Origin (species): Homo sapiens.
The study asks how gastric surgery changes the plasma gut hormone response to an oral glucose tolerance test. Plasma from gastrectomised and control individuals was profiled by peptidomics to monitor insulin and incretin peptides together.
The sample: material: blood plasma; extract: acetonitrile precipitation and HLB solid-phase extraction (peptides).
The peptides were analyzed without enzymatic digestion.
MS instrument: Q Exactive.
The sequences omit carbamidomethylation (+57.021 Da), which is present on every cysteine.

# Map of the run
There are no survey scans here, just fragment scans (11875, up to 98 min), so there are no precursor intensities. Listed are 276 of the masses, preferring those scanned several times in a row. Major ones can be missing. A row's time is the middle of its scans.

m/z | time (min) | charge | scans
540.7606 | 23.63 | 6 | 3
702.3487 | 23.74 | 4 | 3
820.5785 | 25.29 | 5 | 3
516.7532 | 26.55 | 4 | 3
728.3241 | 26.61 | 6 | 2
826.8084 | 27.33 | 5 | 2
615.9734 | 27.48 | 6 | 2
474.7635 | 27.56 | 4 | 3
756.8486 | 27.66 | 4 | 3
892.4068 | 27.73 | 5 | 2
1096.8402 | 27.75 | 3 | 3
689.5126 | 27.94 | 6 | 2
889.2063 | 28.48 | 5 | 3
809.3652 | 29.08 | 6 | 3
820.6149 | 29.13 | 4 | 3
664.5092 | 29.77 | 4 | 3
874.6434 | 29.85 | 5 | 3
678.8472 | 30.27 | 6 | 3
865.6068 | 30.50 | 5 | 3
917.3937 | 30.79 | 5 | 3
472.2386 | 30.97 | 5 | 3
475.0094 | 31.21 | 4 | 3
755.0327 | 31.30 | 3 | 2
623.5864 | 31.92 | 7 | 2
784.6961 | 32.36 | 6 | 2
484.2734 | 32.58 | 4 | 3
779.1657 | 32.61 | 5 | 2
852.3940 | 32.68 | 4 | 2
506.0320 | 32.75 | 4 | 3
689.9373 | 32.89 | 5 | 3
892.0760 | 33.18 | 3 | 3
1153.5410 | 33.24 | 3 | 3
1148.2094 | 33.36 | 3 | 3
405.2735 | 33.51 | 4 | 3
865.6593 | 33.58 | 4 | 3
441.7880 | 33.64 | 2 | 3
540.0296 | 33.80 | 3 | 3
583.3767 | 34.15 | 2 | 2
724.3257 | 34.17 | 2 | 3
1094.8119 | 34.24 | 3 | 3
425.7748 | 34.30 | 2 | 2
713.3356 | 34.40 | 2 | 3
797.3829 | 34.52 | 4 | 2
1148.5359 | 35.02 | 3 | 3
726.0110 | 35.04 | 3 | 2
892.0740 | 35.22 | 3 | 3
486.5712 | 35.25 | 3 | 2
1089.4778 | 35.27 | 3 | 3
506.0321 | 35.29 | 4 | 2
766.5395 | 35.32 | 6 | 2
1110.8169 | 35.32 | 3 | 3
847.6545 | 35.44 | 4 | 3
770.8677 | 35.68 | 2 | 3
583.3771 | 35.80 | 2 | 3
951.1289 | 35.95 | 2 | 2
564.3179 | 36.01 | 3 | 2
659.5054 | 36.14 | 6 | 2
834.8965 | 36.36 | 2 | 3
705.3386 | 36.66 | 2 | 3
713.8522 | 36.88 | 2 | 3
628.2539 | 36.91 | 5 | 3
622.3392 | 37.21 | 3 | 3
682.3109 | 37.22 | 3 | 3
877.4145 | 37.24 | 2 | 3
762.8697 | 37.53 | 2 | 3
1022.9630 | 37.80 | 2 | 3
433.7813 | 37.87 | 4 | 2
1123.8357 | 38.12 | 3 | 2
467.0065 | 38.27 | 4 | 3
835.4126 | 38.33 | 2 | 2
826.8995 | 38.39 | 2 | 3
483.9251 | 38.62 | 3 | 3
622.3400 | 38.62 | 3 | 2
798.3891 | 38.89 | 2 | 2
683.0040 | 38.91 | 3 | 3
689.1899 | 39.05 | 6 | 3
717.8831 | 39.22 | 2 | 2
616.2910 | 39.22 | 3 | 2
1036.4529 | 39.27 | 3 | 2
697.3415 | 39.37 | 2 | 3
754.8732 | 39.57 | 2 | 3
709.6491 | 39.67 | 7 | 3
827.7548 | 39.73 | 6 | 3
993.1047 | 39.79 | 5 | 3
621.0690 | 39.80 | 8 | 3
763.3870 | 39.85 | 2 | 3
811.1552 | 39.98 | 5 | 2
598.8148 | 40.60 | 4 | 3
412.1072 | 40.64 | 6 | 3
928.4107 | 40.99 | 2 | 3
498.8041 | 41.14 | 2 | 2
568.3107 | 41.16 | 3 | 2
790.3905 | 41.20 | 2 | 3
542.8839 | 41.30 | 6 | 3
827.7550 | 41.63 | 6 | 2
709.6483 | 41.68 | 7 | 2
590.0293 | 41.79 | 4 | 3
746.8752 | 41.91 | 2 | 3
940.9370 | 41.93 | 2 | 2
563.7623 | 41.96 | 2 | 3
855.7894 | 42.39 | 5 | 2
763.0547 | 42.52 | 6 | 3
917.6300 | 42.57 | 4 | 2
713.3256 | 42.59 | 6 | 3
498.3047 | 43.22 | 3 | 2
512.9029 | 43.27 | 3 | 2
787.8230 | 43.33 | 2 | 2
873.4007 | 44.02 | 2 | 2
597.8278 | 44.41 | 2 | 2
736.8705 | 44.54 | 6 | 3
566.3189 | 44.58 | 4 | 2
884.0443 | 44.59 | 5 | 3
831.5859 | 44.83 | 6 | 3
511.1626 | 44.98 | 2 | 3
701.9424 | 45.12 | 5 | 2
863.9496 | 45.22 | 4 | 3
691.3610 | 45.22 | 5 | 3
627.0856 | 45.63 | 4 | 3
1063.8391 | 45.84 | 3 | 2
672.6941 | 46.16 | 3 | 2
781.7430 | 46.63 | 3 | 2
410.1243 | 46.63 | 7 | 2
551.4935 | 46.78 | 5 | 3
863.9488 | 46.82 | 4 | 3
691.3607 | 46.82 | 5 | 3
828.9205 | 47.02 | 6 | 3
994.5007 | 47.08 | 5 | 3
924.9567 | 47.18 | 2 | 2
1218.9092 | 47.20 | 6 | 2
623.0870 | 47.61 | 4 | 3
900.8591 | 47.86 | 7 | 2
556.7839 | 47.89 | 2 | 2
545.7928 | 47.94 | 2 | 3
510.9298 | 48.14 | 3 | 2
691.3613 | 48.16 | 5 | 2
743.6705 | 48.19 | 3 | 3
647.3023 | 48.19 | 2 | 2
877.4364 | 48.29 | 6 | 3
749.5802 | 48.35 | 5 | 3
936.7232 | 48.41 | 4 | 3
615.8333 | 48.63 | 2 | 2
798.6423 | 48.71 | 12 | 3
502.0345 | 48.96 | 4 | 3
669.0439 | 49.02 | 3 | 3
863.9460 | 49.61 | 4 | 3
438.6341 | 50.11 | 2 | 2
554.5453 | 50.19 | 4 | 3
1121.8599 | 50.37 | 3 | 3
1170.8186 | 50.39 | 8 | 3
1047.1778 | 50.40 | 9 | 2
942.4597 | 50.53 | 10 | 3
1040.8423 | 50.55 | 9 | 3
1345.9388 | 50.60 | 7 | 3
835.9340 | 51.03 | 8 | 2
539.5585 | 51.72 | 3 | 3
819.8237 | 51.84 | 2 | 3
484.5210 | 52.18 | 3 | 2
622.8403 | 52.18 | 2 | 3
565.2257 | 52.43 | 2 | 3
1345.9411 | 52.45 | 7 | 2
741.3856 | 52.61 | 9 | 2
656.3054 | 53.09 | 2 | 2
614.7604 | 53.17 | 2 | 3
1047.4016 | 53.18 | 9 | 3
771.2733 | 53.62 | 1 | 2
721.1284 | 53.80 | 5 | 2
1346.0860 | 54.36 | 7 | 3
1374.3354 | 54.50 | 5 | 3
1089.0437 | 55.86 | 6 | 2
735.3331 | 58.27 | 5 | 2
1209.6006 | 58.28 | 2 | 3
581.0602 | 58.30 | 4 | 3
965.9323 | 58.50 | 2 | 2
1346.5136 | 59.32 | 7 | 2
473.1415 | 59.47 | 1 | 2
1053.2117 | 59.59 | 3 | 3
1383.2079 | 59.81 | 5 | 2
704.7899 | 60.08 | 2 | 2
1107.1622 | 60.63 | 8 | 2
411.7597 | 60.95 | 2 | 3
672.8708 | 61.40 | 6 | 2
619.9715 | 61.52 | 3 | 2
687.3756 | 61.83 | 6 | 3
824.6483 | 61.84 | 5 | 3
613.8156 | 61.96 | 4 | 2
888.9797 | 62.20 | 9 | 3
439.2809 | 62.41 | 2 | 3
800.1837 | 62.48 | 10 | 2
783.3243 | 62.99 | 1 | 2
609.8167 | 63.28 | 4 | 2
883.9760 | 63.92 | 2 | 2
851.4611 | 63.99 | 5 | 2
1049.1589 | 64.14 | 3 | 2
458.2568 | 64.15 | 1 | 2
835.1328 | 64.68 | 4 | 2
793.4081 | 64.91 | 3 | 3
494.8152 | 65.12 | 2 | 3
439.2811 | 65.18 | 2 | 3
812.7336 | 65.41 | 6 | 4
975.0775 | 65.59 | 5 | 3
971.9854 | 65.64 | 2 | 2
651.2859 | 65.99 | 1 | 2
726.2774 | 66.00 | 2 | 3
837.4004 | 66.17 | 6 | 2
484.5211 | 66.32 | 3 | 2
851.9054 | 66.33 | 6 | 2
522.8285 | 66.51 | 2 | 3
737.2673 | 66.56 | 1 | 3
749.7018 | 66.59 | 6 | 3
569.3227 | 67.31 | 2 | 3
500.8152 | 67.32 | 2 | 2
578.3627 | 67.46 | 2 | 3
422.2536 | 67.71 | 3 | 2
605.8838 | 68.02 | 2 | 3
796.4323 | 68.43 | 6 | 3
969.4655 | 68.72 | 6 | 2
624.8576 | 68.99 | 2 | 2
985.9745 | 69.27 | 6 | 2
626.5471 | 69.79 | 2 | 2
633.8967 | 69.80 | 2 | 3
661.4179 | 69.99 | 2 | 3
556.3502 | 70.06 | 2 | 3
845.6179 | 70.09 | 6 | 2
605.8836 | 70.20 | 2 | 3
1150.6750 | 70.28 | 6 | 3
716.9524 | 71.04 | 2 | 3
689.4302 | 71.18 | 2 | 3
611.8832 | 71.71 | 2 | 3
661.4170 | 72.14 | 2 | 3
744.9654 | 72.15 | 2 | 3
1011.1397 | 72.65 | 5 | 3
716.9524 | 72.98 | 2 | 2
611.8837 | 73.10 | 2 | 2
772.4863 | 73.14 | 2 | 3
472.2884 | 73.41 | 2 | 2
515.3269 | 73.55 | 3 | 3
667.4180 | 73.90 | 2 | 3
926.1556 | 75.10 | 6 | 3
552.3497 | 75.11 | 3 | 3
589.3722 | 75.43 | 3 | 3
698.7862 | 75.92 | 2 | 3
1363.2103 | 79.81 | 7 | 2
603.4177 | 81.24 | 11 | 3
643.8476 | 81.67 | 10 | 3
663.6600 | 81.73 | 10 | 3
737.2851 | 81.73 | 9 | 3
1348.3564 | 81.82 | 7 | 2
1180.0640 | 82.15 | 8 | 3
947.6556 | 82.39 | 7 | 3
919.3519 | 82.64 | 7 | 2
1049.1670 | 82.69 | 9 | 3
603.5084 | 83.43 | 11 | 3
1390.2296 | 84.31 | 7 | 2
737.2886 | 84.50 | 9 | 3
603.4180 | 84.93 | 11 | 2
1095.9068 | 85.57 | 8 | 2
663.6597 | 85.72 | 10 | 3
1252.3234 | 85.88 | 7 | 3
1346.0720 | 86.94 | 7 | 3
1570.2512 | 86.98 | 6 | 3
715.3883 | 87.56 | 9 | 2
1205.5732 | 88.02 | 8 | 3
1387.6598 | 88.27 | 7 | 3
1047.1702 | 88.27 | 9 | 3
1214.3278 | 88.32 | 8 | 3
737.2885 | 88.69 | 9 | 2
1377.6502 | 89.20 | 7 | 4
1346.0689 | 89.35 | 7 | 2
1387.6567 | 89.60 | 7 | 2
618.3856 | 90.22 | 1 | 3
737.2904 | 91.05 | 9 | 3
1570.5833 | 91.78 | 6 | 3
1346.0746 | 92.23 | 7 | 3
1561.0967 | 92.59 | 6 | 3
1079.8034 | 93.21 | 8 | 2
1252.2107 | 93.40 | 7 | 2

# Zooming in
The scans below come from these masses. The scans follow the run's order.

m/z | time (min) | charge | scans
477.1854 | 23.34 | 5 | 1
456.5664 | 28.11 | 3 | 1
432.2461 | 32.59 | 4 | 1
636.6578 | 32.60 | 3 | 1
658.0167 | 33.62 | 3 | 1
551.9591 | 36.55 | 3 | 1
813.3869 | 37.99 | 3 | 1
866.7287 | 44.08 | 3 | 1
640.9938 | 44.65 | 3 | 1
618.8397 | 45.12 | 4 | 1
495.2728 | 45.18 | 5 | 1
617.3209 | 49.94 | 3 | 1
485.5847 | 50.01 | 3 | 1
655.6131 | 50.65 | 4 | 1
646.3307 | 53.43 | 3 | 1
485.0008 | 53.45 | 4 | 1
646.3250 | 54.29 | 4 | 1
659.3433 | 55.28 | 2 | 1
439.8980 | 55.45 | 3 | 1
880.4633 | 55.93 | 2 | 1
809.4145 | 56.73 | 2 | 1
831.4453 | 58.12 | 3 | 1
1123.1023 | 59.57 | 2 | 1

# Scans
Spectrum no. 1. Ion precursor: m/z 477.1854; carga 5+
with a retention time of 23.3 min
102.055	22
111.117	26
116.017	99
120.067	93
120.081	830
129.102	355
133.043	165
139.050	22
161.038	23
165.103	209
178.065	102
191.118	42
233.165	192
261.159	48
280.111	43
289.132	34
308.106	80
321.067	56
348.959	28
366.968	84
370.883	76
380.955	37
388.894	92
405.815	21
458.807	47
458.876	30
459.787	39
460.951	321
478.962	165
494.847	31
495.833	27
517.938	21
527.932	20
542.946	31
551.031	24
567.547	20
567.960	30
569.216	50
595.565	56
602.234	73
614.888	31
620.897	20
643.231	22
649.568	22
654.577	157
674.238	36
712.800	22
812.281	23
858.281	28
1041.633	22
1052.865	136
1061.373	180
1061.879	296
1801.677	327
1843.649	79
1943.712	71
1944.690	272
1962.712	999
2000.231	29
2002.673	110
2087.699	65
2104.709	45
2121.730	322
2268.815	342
Hits:
1) IFCCGCCHRSKCGMCCKT (fairly high)
Peak labels: 120.08 = Imm-F, 2268.82 = y17, 1801.68 = y14, 2121.73 = y16, 1061.88 = y16²⁺ isotope, 1944.69 = y15-NH3, 233.17 = a2, 1061.37 = y16²⁺, 133.04 = Imm-C(cam), 654.58 = y15³⁺, 1052.87 = y16-NH3²⁺, 120.07 = y1, 308.11 = int. FC, 1943.71 = y15-H2O, 321.07 = int. CC, 261.16 = b2, 2104.71 = y16-NH3, 280.11 = int. FC-CO, 289.13 = int. KC, 102.06 = y1-H2O, 712.80 = y11²⁺

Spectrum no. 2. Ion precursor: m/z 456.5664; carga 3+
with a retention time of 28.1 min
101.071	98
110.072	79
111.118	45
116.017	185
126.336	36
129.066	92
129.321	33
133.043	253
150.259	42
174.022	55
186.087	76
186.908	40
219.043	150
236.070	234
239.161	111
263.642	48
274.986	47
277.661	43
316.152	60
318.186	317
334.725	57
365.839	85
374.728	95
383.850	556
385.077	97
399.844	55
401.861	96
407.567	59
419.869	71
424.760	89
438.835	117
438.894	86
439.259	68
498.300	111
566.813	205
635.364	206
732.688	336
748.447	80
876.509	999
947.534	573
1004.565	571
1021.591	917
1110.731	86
Hits:
1) REIVHIQAGQCG (low)
2) REIVHLQAGQCG (low)
The sequence fits with Ile and with Leu.
Peak labels for the first candidate: 876.51 = b7, 947.53 = b8, 1004.57 = b9, 318.19 = b5²⁺, 133.04 = Imm-C(cam), 236.07 = y2, 635.36 = b5, 566.81 = b10²⁺, 498.30 = b4, 101.07 = Imm-Q, 374.73 = b6²⁺, 129.07 = int. AG, 748.45 = b6, 110.07 = Imm-H, 186.09 = int. GQ

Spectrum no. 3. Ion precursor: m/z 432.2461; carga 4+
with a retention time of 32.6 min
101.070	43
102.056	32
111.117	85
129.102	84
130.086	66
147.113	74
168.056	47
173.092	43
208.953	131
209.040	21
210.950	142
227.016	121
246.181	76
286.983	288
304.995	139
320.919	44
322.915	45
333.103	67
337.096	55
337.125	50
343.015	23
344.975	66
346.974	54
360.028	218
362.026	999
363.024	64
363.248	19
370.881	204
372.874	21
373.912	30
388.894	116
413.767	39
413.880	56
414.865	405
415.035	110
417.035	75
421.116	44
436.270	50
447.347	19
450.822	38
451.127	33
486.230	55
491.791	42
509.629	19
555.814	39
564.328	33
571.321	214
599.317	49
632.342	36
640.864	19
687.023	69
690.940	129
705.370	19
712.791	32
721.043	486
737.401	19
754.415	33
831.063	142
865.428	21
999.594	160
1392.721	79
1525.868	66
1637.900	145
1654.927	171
Hits:
1) AERELQQIRINEVK (high)
Peak labels: 571.32 = a5, 1654.93 = y13, 999.59 = y8, 1637.90 = y13-NH3, 129.10 = y1-H2O, 246.18 = y2, 147.11 = y1, 130.09 = y1-NH3, 1525.87 = y12, 486.23 = b4, 436.27 = y7²⁺, 599.32 = b5, 101.07 = Imm-Q, 173.09 = a2, 491.79 = y8-NH3²⁺, 555.81 = y9-NH3²⁺, 564.33 = y9²⁺, 102.06 = Imm-E

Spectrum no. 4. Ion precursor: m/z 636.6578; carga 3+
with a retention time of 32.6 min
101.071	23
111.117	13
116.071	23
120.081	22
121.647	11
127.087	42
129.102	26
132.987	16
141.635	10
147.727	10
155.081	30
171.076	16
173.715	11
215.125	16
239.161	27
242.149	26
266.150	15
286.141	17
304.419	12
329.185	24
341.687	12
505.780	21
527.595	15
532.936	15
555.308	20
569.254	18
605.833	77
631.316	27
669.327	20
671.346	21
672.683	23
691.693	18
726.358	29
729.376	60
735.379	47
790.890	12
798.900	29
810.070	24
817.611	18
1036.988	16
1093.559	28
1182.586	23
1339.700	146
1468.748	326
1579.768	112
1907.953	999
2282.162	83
Hits:
1) (-17.03)-QSLQEETVRKGPAGDRGP (high)
Peak labels: 1907.95 = prec, 1468.75 = y14, 1339.70 = y13, 1579.77 = b15, 605.83 = y12²⁺, 155.08 = y2-H2O, 798.90 = y15²⁺, 726.36 = y8, 329.19 = y3, 1182.59 = b10, 116.07 = y1, 101.07 = Imm-Q, 505.78 = y10²⁺, 669.33 = y7, 555.31 = y11²⁺, 569.25 = b5, 171.08 = a2, 532.94 = y15³⁺

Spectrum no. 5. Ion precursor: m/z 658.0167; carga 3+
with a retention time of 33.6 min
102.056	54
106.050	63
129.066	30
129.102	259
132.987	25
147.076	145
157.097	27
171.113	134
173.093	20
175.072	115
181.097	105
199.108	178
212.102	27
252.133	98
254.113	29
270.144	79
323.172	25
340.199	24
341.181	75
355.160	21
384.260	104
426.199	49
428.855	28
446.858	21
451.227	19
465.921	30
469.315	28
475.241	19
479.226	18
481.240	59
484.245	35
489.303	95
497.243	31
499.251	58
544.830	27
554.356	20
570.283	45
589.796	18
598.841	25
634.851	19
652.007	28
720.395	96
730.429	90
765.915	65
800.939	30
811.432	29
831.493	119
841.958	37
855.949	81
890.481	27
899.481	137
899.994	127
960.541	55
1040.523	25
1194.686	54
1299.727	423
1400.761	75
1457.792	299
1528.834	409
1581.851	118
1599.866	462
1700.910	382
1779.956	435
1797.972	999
Hits:
1) SSPTAAGTPNKETAGLKVGVS (high)
Peak labels: 1797.97 = y19, 1599.87 = y17, 1779.96 = y19-H2O, 1299.73 = y13, 1528.83 = y16, 1700.91 = y18, 1457.79 = y15, 129.10 = int. VG-CO, 199.11 = int. PT, 147.08 = a2, 899.48 = y19²⁺, 171.11 = int. GL, 831.49 = y9, 1581.85 = y17-H2O, 175.07 = b2, 181.10 = int. PT-H2O, 384.26 = int. KVGV, 252.13 = int. PTA-H2O, 720.40 = y15-H2O²⁺, 489.30 = y5, 855.95 = b18²⁺, 270.14 = int. PTA, 341.18 = int. PTAA, 1400.76 = y14, 106.05 = y1, 499.25 = int. PTAAGT, 960.54 = y10, 102.06 = Imm-E, 426.20 = b5-H2O, 841.96 = y18-H2O²⁺, 497.24 = b6-H2O, 129.07 = int. AG, 254.11 = b3-H2O, 652.01 = prec-H2O³⁺, 544.83 = y11²⁺, 212.10 = int. PN, 157.10 = int. VG, 890.48 = y19-H2O²⁺, 340.20 = int. PNK, 355.16 = b4-H2O, 173.09 = int. TA

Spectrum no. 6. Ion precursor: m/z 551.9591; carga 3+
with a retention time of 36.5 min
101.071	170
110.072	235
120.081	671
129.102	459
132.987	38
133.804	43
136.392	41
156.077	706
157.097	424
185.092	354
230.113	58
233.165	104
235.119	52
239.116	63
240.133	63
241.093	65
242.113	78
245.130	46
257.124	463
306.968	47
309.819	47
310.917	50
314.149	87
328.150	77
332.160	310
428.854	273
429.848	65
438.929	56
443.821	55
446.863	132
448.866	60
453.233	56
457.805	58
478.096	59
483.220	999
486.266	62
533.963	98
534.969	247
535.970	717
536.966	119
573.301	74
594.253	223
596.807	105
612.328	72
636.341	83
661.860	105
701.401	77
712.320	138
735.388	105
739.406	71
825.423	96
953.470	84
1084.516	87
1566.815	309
Hits:
1) SPFLQKQLTQPETH (high)
Peak labels: 483.22 = y4, 156.08 = y1, 120.08 = Imm-F, 257.12 = y2, 157.10 = a2, 185.09 = b2, 332.16 = b3, 1566.82 = y13, 110.07 = Imm-H, 594.25 = y5-NH3, 101.07 = Imm-Q, 712.32 = y6, 661.86 = y11²⁺, 596.81 = y10-NH3²⁺, 735.39 = y12²⁺, 825.42 = y7, 314.15 = b3-H2O, 953.47 = y8, 242.11 = y4²⁺, 701.40 = b6, 328.15 = int. PET, 573.30 = b5, 239.12 = y2-H2O, 230.11 = int. TQ, 245.13 = int. PF

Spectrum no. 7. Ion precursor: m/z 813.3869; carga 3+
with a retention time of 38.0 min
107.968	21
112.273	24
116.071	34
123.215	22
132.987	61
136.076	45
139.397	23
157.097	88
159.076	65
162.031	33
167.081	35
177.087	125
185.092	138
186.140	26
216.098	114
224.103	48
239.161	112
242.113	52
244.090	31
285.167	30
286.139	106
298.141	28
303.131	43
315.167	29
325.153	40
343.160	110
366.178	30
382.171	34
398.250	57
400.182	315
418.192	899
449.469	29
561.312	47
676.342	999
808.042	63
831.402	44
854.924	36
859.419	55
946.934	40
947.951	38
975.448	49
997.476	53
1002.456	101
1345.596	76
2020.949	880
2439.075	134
Hits:
1) RQIYDPKYCPQGTVADGAPSGTG (fairly high)
Peak labels: 676.34 = b5, 418.19 = y5, 2020.95 = b18, 400.18 = y5-H2O, 185.09 = int. PS, 177.09 = y2, 216.10 = y3-H2O, 343.16 = int. VADG, 286.14 = int. VAD, 1002.46 = b18-NH3²⁺, 157.10 = int. PS-CO, 159.08 = y2-H2O, 398.25 = b3, 242.11 = int. PSG, 224.10 = int. PSG-H2O, 561.31 = b4, 136.08 = Imm-Y, 303.13 = y4-H2O, 167.08 = int. PS-H2O, 285.17 = b2

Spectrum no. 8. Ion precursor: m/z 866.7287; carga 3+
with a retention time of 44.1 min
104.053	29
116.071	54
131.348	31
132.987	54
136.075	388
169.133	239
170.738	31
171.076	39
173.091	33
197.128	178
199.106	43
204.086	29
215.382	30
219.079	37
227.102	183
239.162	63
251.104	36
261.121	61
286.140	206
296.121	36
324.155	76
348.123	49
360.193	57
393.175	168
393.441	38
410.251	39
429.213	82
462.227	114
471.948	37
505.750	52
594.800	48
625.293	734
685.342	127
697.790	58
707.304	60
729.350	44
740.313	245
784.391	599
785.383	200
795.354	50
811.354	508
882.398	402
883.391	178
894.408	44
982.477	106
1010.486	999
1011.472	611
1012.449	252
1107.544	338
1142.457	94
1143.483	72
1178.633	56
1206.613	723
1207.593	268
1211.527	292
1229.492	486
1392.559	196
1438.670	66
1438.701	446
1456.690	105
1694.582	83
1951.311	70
Hits:
1) RGPVSGTEPEPVYSMEAADYREAS (high)
Peak labels: 1010.49 = b10, 625.29 = y5, 1206.61 = b12, 784.39 = b8, 811.35 = y7, 1229.49 = y11, 1438.70 = b14-H2O, 882.40 = y8, 136.08 = Imm-Y, 1107.54 = b11, 740.31 = y6, 169.13 = int. PV-CO, 785.38 = b15-H2O²⁺, 1392.56 = y12, 227.10 = int. EP, 197.13 = int. PV, 685.34 = b13²⁺, 462.23 = y4, 1456.69 = b14, 1142.46 = y10, 324.16 = int. PEP, 707.30 = int. PVYSME, 505.75 = b10²⁺, 348.12 = int. SME, 594.80 = b12-H2O²⁺, 894.41 = b17²⁺, 199.11 = int. EP-CO, 410.25 = b4, 219.08 = int. SM, 104.05 = Imm-M

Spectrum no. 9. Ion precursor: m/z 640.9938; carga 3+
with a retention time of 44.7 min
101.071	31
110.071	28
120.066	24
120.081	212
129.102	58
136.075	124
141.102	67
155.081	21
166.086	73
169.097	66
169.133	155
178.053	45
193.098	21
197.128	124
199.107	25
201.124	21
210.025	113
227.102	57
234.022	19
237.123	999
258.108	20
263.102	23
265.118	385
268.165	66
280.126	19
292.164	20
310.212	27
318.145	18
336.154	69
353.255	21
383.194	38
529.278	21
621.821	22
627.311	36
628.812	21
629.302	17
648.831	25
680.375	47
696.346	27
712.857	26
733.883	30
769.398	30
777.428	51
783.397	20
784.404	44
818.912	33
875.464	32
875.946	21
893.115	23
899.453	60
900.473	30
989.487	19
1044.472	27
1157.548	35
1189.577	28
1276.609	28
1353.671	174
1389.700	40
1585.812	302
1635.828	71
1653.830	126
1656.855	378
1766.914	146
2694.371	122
Hits:
1) TYAPVISAEKAYHEQLT (high)
Peak labels: 237.12 = a2, 265.12 = b2, 1656.86 = y15, 1585.81 = y14, 169.13 = int. PV-CO, 136.08 = Imm-Y, 197.13 = int. PV, 336.15 = b3, 141.10 = int. AP-CO, 169.10 = int. AP, 268.17 = int. APV, 784.40 = y14-H2O²⁺, 1389.70 = y12, 627.31 = y5, 101.07 = Imm-Q, 110.07 = Imm-H, 1276.61 = y11, 1189.58 = y10, 310.21 = int. PVI, 120.07 = y1, 529.28 = y14³⁺, 201.12 = int. IS, 258.11 = int. EQ, 989.49 = y8, 318.15 = b3-H2O

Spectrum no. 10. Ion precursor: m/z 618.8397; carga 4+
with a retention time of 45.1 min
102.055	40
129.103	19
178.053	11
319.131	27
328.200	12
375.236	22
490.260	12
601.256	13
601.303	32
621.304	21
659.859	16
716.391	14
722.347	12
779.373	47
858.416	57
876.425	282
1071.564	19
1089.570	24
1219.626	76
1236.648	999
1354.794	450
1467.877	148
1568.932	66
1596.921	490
Hits:
1) GRKYVPRAVLVDLEPGTMDSIR (fairly high)
Peak labels: 1596.92 = b14, 1354.79 = b12, 876.43 = y8, 1467.88 = b13, 1568.93 = a14, 858.42 = y8-H2O, 779.37 = y7, 102.06 = Imm-E, 375.24 = y3, 621.30 = y5, 490.26 = y4, 722.35 = y6

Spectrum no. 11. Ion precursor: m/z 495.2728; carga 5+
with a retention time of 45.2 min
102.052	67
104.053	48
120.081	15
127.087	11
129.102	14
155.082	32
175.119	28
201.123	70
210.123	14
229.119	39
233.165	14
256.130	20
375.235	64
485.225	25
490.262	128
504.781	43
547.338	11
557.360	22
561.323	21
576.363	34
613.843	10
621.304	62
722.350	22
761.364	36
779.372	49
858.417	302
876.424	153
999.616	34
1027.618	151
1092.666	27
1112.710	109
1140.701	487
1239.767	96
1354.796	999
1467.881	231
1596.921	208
Same neutral mass as scan 10, at another charge and at about the same time. Recurring here: that scan's b13, b14, y3, y4, y5, y6, y7 and y8.
Hits:
1) GRKYVPRAVLVDLEPGTMDSIR (high)
Peak labels: 1354.80 = b12, 1140.70 = b10, 858.42 = y8-H2O, 1467.88 = b13, 1596.92 = b14, 876.42 = y8, 1027.62 = b9, 490.26 = y4, 1112.71 = a10, 1239.77 = b11, 201.12 = int. SI, 375.24 = y3, 621.30 = y5, 779.37 = y7, 104.05 = Imm-M, 229.12 = int. DL, 761.36 = y7-H2O, 999.62 = a9, 155.08 = int. PG, 175.12 = y1, 722.35 = y6, 256.13 = int. PGT, 547.34 = int. RKYV, 127.09 = int. PG-CO

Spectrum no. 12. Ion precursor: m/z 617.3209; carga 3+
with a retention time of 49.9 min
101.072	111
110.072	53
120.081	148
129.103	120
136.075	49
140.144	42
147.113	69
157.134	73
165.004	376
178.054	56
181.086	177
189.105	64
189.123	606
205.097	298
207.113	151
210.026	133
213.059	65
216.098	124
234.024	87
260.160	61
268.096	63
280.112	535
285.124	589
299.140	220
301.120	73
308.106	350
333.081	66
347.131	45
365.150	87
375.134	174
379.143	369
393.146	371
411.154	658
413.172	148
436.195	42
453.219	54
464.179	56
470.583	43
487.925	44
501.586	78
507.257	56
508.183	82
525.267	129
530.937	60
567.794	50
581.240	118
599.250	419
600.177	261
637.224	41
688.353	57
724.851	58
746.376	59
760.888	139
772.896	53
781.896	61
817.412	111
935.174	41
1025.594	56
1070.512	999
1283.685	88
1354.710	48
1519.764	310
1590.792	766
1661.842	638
Hits:
1) CFAEEGKKLVAASQAALG (fairly high)
Peak labels: 1590.79 = b15, 1661.84 = b16, 189.12 = y2, 280.11 = a2, 379.14 = b3, 308.11 = b2, 1519.76 = b14, 120.08 = Imm-F, 101.07 = Imm-Q, 508.18 = b4, 260.16 = y3, 688.35 = y8, 637.22 = b5

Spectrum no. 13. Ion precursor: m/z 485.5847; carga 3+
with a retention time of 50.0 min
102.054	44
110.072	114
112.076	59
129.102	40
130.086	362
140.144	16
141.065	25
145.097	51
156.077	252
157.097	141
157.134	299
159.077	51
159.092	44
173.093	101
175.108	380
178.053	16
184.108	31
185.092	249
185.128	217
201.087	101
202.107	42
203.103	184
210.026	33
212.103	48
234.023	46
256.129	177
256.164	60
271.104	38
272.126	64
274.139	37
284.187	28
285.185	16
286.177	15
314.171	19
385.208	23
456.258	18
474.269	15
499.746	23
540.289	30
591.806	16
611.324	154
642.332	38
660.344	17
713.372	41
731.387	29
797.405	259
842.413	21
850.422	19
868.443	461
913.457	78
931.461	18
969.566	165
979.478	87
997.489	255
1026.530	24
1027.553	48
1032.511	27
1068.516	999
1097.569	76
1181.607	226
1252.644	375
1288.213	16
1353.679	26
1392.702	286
Hits:
1) TTAIAEAWARLDH (high)
Peak labels: 1068.52 = y9, 868.44 = y7, 175.11 = a2, 1252.64 = y11, 157.13 = int. AI-CO, 797.41 = y6, 997.49 = y8, 156.08 = y1, 185.09 = b2-H2O, 1181.61 = y10, 185.13 = int. AI, 203.10 = b2, 256.13 = b3-H2O, 611.32 = y5, 110.07 = Imm-H, 173.09 = int. TA, 201.09 = int. AE, 979.48 = y8-H2O, 272.13 = int. AEA, 256.16 = int. AIA, 145.10 = int. TA-CO, 102.05 = Imm-E, 159.09 = Imm-W, 271.10 = y2, 274.14 = b3, 540.29 = y4, 1353.68 = y12, 385.21 = int. AIAE, 314.17 = int. IAE, 850.42 = y7-H2O, 456.26 = int. ARLD, 286.18 = int. TAI

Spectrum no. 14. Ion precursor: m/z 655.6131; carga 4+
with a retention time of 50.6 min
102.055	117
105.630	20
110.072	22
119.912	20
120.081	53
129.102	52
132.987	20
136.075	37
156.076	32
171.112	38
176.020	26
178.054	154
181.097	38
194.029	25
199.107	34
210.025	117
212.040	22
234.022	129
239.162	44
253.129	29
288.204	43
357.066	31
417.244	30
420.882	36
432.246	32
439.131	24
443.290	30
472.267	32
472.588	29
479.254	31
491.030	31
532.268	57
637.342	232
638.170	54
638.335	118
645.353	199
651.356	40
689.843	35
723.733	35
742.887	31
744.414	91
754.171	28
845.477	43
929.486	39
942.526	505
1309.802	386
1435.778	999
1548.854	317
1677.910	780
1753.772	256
Hits:
1) TGAGKHVPRAVFVDLEPTVIDEIR (fairly high)
Peak labels: 1435.78 = b14, 1677.91 = b16, 942.53 = y8, 1548.85 = b15, 645.35 = y5, 102.06 = Imm-E, 744.41 = y6, 532.27 = y4, 120.08 = Imm-F, 288.20 = y2, 845.48 = y7, 651.36 = b7, 929.49 = b18-H2O²⁺, 181.10 = int. PT-H2O, 171.11 = int. AV, 199.11 = int. PT, 417.24 = y3, 110.07 = Imm-H

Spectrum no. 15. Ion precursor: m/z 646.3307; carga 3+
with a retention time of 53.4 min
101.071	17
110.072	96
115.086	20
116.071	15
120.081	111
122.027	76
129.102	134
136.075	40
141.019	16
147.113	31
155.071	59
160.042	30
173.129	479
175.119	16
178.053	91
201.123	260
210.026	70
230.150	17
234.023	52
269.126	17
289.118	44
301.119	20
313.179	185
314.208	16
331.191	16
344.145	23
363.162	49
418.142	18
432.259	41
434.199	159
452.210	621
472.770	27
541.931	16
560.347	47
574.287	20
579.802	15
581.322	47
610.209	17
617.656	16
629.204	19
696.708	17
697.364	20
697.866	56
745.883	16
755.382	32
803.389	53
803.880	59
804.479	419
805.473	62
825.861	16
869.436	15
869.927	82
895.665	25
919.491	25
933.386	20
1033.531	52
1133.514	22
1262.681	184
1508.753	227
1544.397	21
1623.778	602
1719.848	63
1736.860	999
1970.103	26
Hits:
1) SLLDDMTKNDPFKARVS (high)
Peak labels: 1736.86 = y15, 1623.78 = y14, 173.13 = a2, 804.48 = y7, 201.12 = b2, 1508.75 = y13, 1262.68 = y11, 120.08 = Imm-F, 1719.85 = y15-NH3, 803.88 = y14-NH3²⁺, 803.39 = y14-H2O²⁺, 1033.53 = y9, 581.32 = y10²⁺, 560.35 = y5, 432.26 = y4, 919.49 = y8, 344.15 = int. LDD, 1133.51 = b10, 697.36 = y12²⁺, 230.15 = int. TK, 541.93 = y14³⁺, 745.88 = y13-H2O²⁺, 314.21 = b3

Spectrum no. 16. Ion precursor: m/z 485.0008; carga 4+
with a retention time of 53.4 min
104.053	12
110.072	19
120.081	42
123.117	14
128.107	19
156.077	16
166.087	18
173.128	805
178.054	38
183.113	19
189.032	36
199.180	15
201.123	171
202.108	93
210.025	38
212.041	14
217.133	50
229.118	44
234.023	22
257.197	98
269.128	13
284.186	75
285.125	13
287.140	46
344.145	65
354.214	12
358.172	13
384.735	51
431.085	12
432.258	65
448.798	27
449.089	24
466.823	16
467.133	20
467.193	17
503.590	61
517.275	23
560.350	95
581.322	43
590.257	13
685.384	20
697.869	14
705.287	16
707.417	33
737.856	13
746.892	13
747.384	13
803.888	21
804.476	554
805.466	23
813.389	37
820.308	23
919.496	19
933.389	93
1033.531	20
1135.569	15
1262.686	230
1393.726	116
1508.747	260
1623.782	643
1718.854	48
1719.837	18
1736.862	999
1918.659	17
The same neutral mass as scan 15, in a different charge state and at about the same time. Recurring here: that scan's y5, y7, y8, y10²⁺, y11, y13, y14 and y15.
Hits:
1) SLLDDMTKNDPFKARVS (high)
Peak labels: 1736.86 = y15, 173.13 = a2, 1623.78 = y14, 804.48 = y7, 1508.75 = y13, 1262.69 = y11, 201.12 = b2, 1393.73 = y12, 560.35 = y5, 344.15 = int. LDD, 432.26 = y4, 503.59 = y13³⁺, 1718.85 = y15-H2O, 229.12 = int. LD, 581.32 = y10²⁺, 120.08 = Imm-F, 707.42 = y6, 517.28 = y9²⁺, 803.89 = y14-NH3²⁺, 183.11 = b2-H2O, 919.50 = y8, 1719.84 = y15-NH3, 358.17 = int. KND, 104.05 = Imm-M, 354.21 = y6²⁺

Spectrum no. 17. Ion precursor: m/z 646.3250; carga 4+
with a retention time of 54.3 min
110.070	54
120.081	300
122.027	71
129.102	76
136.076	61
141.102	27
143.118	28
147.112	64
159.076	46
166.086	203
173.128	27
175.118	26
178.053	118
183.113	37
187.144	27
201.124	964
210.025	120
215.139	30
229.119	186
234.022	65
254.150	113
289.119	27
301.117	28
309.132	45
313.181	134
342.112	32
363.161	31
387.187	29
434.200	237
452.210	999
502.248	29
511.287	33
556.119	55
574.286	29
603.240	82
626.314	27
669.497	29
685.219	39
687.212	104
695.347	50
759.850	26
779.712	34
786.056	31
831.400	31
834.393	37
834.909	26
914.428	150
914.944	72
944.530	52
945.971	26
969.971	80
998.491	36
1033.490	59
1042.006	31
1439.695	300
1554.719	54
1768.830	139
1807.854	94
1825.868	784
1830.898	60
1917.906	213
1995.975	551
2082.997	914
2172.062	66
Hits:
1) DLGTLSGIGTLDGFRHRHPDEAAF (fairly high)
Peak labels: 201.12 = a2, 2083.00 = y19, 1825.87 = y16, 1995.98 = y18, 120.08 = Imm-F, 1439.70 = y12, 166.09 = y1, 229.12 = b2, 1768.83 = y15, 1807.85 = y16-H2O, 969.97 = y17²⁺, 1033.49 = y19-NH3²⁺, 110.07 = Imm-H, 1554.72 = y13, 159.08 = int. GT, 834.39 = y14²⁺, 998.49 = y18²⁺, 1042.01 = y19²⁺, 215.14 = int. TL, 387.19 = b4, 626.31 = b7-H2O, 187.14 = int. TL-CO

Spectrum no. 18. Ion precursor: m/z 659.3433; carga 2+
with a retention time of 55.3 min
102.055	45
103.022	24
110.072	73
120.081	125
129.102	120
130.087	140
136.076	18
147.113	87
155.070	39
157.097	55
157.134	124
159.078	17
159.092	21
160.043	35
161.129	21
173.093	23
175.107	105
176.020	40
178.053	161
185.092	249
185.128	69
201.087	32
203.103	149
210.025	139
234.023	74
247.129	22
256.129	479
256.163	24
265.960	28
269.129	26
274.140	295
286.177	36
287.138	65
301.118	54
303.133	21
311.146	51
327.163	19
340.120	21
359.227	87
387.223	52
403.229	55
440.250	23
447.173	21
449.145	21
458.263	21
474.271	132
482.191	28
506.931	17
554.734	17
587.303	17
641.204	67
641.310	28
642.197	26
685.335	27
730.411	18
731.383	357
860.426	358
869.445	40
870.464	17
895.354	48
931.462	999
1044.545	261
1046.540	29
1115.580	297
Relative to scan 13, the neutral mass is about 137.06 Da lighter. The peaks in common include scan 13's b2 and b3. Shifted by that mass: scan 13's y4 to 403.23 (y3 here), y5 to 474.27 (y4 here), y7 to 731.38 (y6 here), y8 to 860.43 (y7 here), y9 to 931.46 (y8 here).
Hits:
1) TTAIAEAWARLD (high)
Peak labels: 931.46 = y8, 256.13 = b3-H2O, 860.43 = y7, 731.38 = y6, 1115.58 = y10, 274.14 = b3, 1044.55 = y9, 185.09 = b2-H2O, 203.10 = b2, 474.27 = y4, 157.13 = int. AI-CO, 175.11 = a2, 359.23 = a4, 185.13 = int. AI, 403.23 = y3, 387.22 = b4, 102.06 = Imm-E, 286.18 = int. TAI, 201.09 = int. AE, 256.16 = int. AIA, 440.25 = b5-H2O, 173.09 = int. TA, 247.13 = y2, 458.26 = b5, 159.09 = Imm-W, 587.30 = b6

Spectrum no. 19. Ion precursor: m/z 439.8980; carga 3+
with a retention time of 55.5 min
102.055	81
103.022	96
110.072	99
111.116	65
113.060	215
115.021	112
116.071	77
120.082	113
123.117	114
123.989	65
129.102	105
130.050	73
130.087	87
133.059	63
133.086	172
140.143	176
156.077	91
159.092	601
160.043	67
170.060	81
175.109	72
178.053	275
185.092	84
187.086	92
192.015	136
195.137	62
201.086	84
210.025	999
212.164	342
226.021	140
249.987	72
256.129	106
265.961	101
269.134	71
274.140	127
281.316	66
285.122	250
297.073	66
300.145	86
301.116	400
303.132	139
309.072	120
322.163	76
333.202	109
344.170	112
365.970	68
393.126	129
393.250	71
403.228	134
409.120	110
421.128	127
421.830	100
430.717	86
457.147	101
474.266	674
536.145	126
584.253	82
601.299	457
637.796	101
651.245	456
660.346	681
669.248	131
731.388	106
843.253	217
Same neutral mass as scan 18, in a different charge state and at about the same time. Shared peaks include that scan's b3, y3, y4 and y6.
Hits:
1) TTAIAEAWARLD (high)
Peak labels: 660.35 = y5, 474.27 = y4, 159.09 = Imm-W, 403.23 = y3, 274.14 = b3, 731.39 = y6, 256.13 = b3-H2O, 430.72 = y7²⁺, 185.09 = b2-H2O, 102.06 = Imm-E, 322.16 = y5-NH3²⁺, 175.11 = a2

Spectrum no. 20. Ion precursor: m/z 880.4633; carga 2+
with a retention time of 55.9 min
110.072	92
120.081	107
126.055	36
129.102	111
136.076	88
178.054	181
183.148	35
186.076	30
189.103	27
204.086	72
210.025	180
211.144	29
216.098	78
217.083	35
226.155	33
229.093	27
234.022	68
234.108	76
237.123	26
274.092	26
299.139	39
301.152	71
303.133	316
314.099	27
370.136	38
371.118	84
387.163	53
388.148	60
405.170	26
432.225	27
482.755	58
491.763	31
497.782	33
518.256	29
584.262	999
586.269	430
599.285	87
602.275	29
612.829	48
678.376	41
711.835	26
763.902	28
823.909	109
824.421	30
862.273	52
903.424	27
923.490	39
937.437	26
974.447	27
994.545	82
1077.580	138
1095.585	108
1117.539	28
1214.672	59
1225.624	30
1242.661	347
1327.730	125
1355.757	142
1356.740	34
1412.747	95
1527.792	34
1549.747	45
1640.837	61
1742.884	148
Hits:
1) IPPRGLSMAATFIGNNT (high)
Peak labels: 1242.66 = b12, 1355.76 = b13, 1077.58 = b11-H2O, 823.91 = y16²⁺, 1095.59 = b11, 120.08 = Imm-F, 1412.75 = b14, 994.55 = b10, 216.10 = y2-H2O, 234.11 = y2, 1640.84 = b16, 388.15 = y4-NH3, 1214.67 = a12, 387.16 = y4-H2O, 612.83 = b12-H2O²⁺, 1549.75 = y15, 678.38 = b13²⁺, 217.08 = y2-NH3, 183.15 = a2, 497.78 = b10²⁺, 1225.62 = b12-NH3, 518.26 = y5, 211.14 = b2, 763.90 = b15²⁺, 432.23 = int. FIGN, 405.17 = y4

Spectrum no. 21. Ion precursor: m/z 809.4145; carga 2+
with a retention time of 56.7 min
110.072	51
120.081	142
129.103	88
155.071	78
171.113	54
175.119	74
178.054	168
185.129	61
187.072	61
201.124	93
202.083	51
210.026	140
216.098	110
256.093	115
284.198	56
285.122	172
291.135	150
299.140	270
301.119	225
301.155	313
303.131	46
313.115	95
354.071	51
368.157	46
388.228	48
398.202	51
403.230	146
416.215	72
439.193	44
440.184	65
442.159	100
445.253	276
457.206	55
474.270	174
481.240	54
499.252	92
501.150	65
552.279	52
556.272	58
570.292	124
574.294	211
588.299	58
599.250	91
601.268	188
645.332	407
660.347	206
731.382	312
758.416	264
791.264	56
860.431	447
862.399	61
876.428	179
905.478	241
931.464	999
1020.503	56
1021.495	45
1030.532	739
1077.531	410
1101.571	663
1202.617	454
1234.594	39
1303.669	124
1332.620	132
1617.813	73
Hits:
1) LSNTTAVAEAWARLD (high)
Peak labels: 931.46 = y8, 1030.53 = y9, 1101.57 = y10, 1202.62 = y11, 860.43 = y7, 731.38 = y6, 660.35 = y5, 474.27 = y4, 285.12 = int. SNT-H2O, 403.23 = y3, 1303.67 = y12, 570.29 = b6-H2O, 216.10 = int. NT, 201.12 = b2, 499.25 = b5-H2O, 416.22 = b4, 588.30 = b6, 171.11 = int. AV, 202.08 = int. SN, 398.20 = b4-H2O, 303.13 = int. SNT

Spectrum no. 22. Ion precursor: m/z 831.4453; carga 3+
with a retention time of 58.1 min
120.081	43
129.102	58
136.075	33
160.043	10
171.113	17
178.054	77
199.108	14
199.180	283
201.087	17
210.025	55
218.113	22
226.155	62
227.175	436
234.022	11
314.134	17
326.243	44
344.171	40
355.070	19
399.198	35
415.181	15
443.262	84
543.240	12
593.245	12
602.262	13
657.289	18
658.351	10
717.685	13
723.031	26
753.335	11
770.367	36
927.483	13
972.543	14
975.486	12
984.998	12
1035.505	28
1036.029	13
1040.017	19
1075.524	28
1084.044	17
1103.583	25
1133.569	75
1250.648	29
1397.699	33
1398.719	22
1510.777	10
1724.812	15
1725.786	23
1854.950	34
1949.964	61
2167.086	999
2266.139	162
Hits:
1) IIVPTDTQNIFFMSKVTNPKQA (high)
Peak labels: 2167.09 = y19, 227.18 = b2, 199.18 = a2, 2266.14 = y20, 443.26 = y4, 1133.57 = y20²⁺, 226.16 = int. PK, 326.24 = b3, 120.08 = Imm-F, 1397.70 = y12, 1250.65 = y11, 1075.52 = y19-NH3²⁺, 1035.51 = y18²⁺, 723.03 = y19³⁺, 1103.58 = y10, 218.11 = y2, 314.13 = int. PTD, 171.11 = int. PT-CO, 1084.04 = y19²⁺, 201.09 = y2-NH3, 415.18 = int. PTDT, 199.11 = int. PT, 972.54 = y9, 927.48 = y16²⁺, 543.24 = int. PTDTQ, 985.00 = y17²⁺, 658.35 = y6

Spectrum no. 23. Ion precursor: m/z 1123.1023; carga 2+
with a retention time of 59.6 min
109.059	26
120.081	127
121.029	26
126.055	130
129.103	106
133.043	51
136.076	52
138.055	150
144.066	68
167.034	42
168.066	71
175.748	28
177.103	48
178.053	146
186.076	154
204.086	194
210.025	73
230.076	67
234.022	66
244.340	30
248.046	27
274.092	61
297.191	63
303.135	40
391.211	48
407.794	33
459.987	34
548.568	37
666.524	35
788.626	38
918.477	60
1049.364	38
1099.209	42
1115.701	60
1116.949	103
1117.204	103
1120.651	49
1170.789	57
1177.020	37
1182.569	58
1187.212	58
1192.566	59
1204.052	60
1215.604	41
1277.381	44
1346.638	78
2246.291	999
Hits: unassigned

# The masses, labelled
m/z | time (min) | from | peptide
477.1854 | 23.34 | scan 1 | IFCCGCCHRSKCGMCCKT
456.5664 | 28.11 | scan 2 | REIVHIQAGQCG (I or L uncertain)
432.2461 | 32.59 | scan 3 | AERELQQIRINEVK
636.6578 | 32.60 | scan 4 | (-17.03)-QSLQEETVRKGPAGDRGP
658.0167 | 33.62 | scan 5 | SSPTAAGTPNKETAGLKVGVS
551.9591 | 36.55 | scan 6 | SPFLQKQLTQPETH
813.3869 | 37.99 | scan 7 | RQIYDPKYCPQGTVADGAPSGTG
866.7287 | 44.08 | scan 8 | RGPVSGTEPEPVYSMEAADYREAS
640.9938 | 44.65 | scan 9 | TYAPVISAEKAYHEQLT
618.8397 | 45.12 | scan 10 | GRKYVPRAVLVDLEPGTMDSIR
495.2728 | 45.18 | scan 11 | GRKYVPRAVLVDLEPGTMDSIR
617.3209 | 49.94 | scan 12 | CFAEEGKKLVAASQAALG
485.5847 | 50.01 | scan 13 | TTAIAEAWARLDH
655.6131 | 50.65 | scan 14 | TGAGKHVPRAVFVDLEPTVIDEIR
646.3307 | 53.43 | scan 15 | SLLDDMTKNDPFKARVS
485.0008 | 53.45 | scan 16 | SLLDDMTKNDPFKARVS
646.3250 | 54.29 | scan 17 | DLGTLSGIGTLDGFRHRHPDEAAF
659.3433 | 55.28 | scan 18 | TTAIAEAWARLD
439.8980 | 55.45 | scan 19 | TTAIAEAWARLD
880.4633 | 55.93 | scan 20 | IPPRGLSMAATFIGNNT
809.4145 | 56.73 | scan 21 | LSNTTAVAEAWARLD
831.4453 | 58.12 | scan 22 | IIVPTDTQNIFFMSKVTNPKQA
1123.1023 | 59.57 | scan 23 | not assigned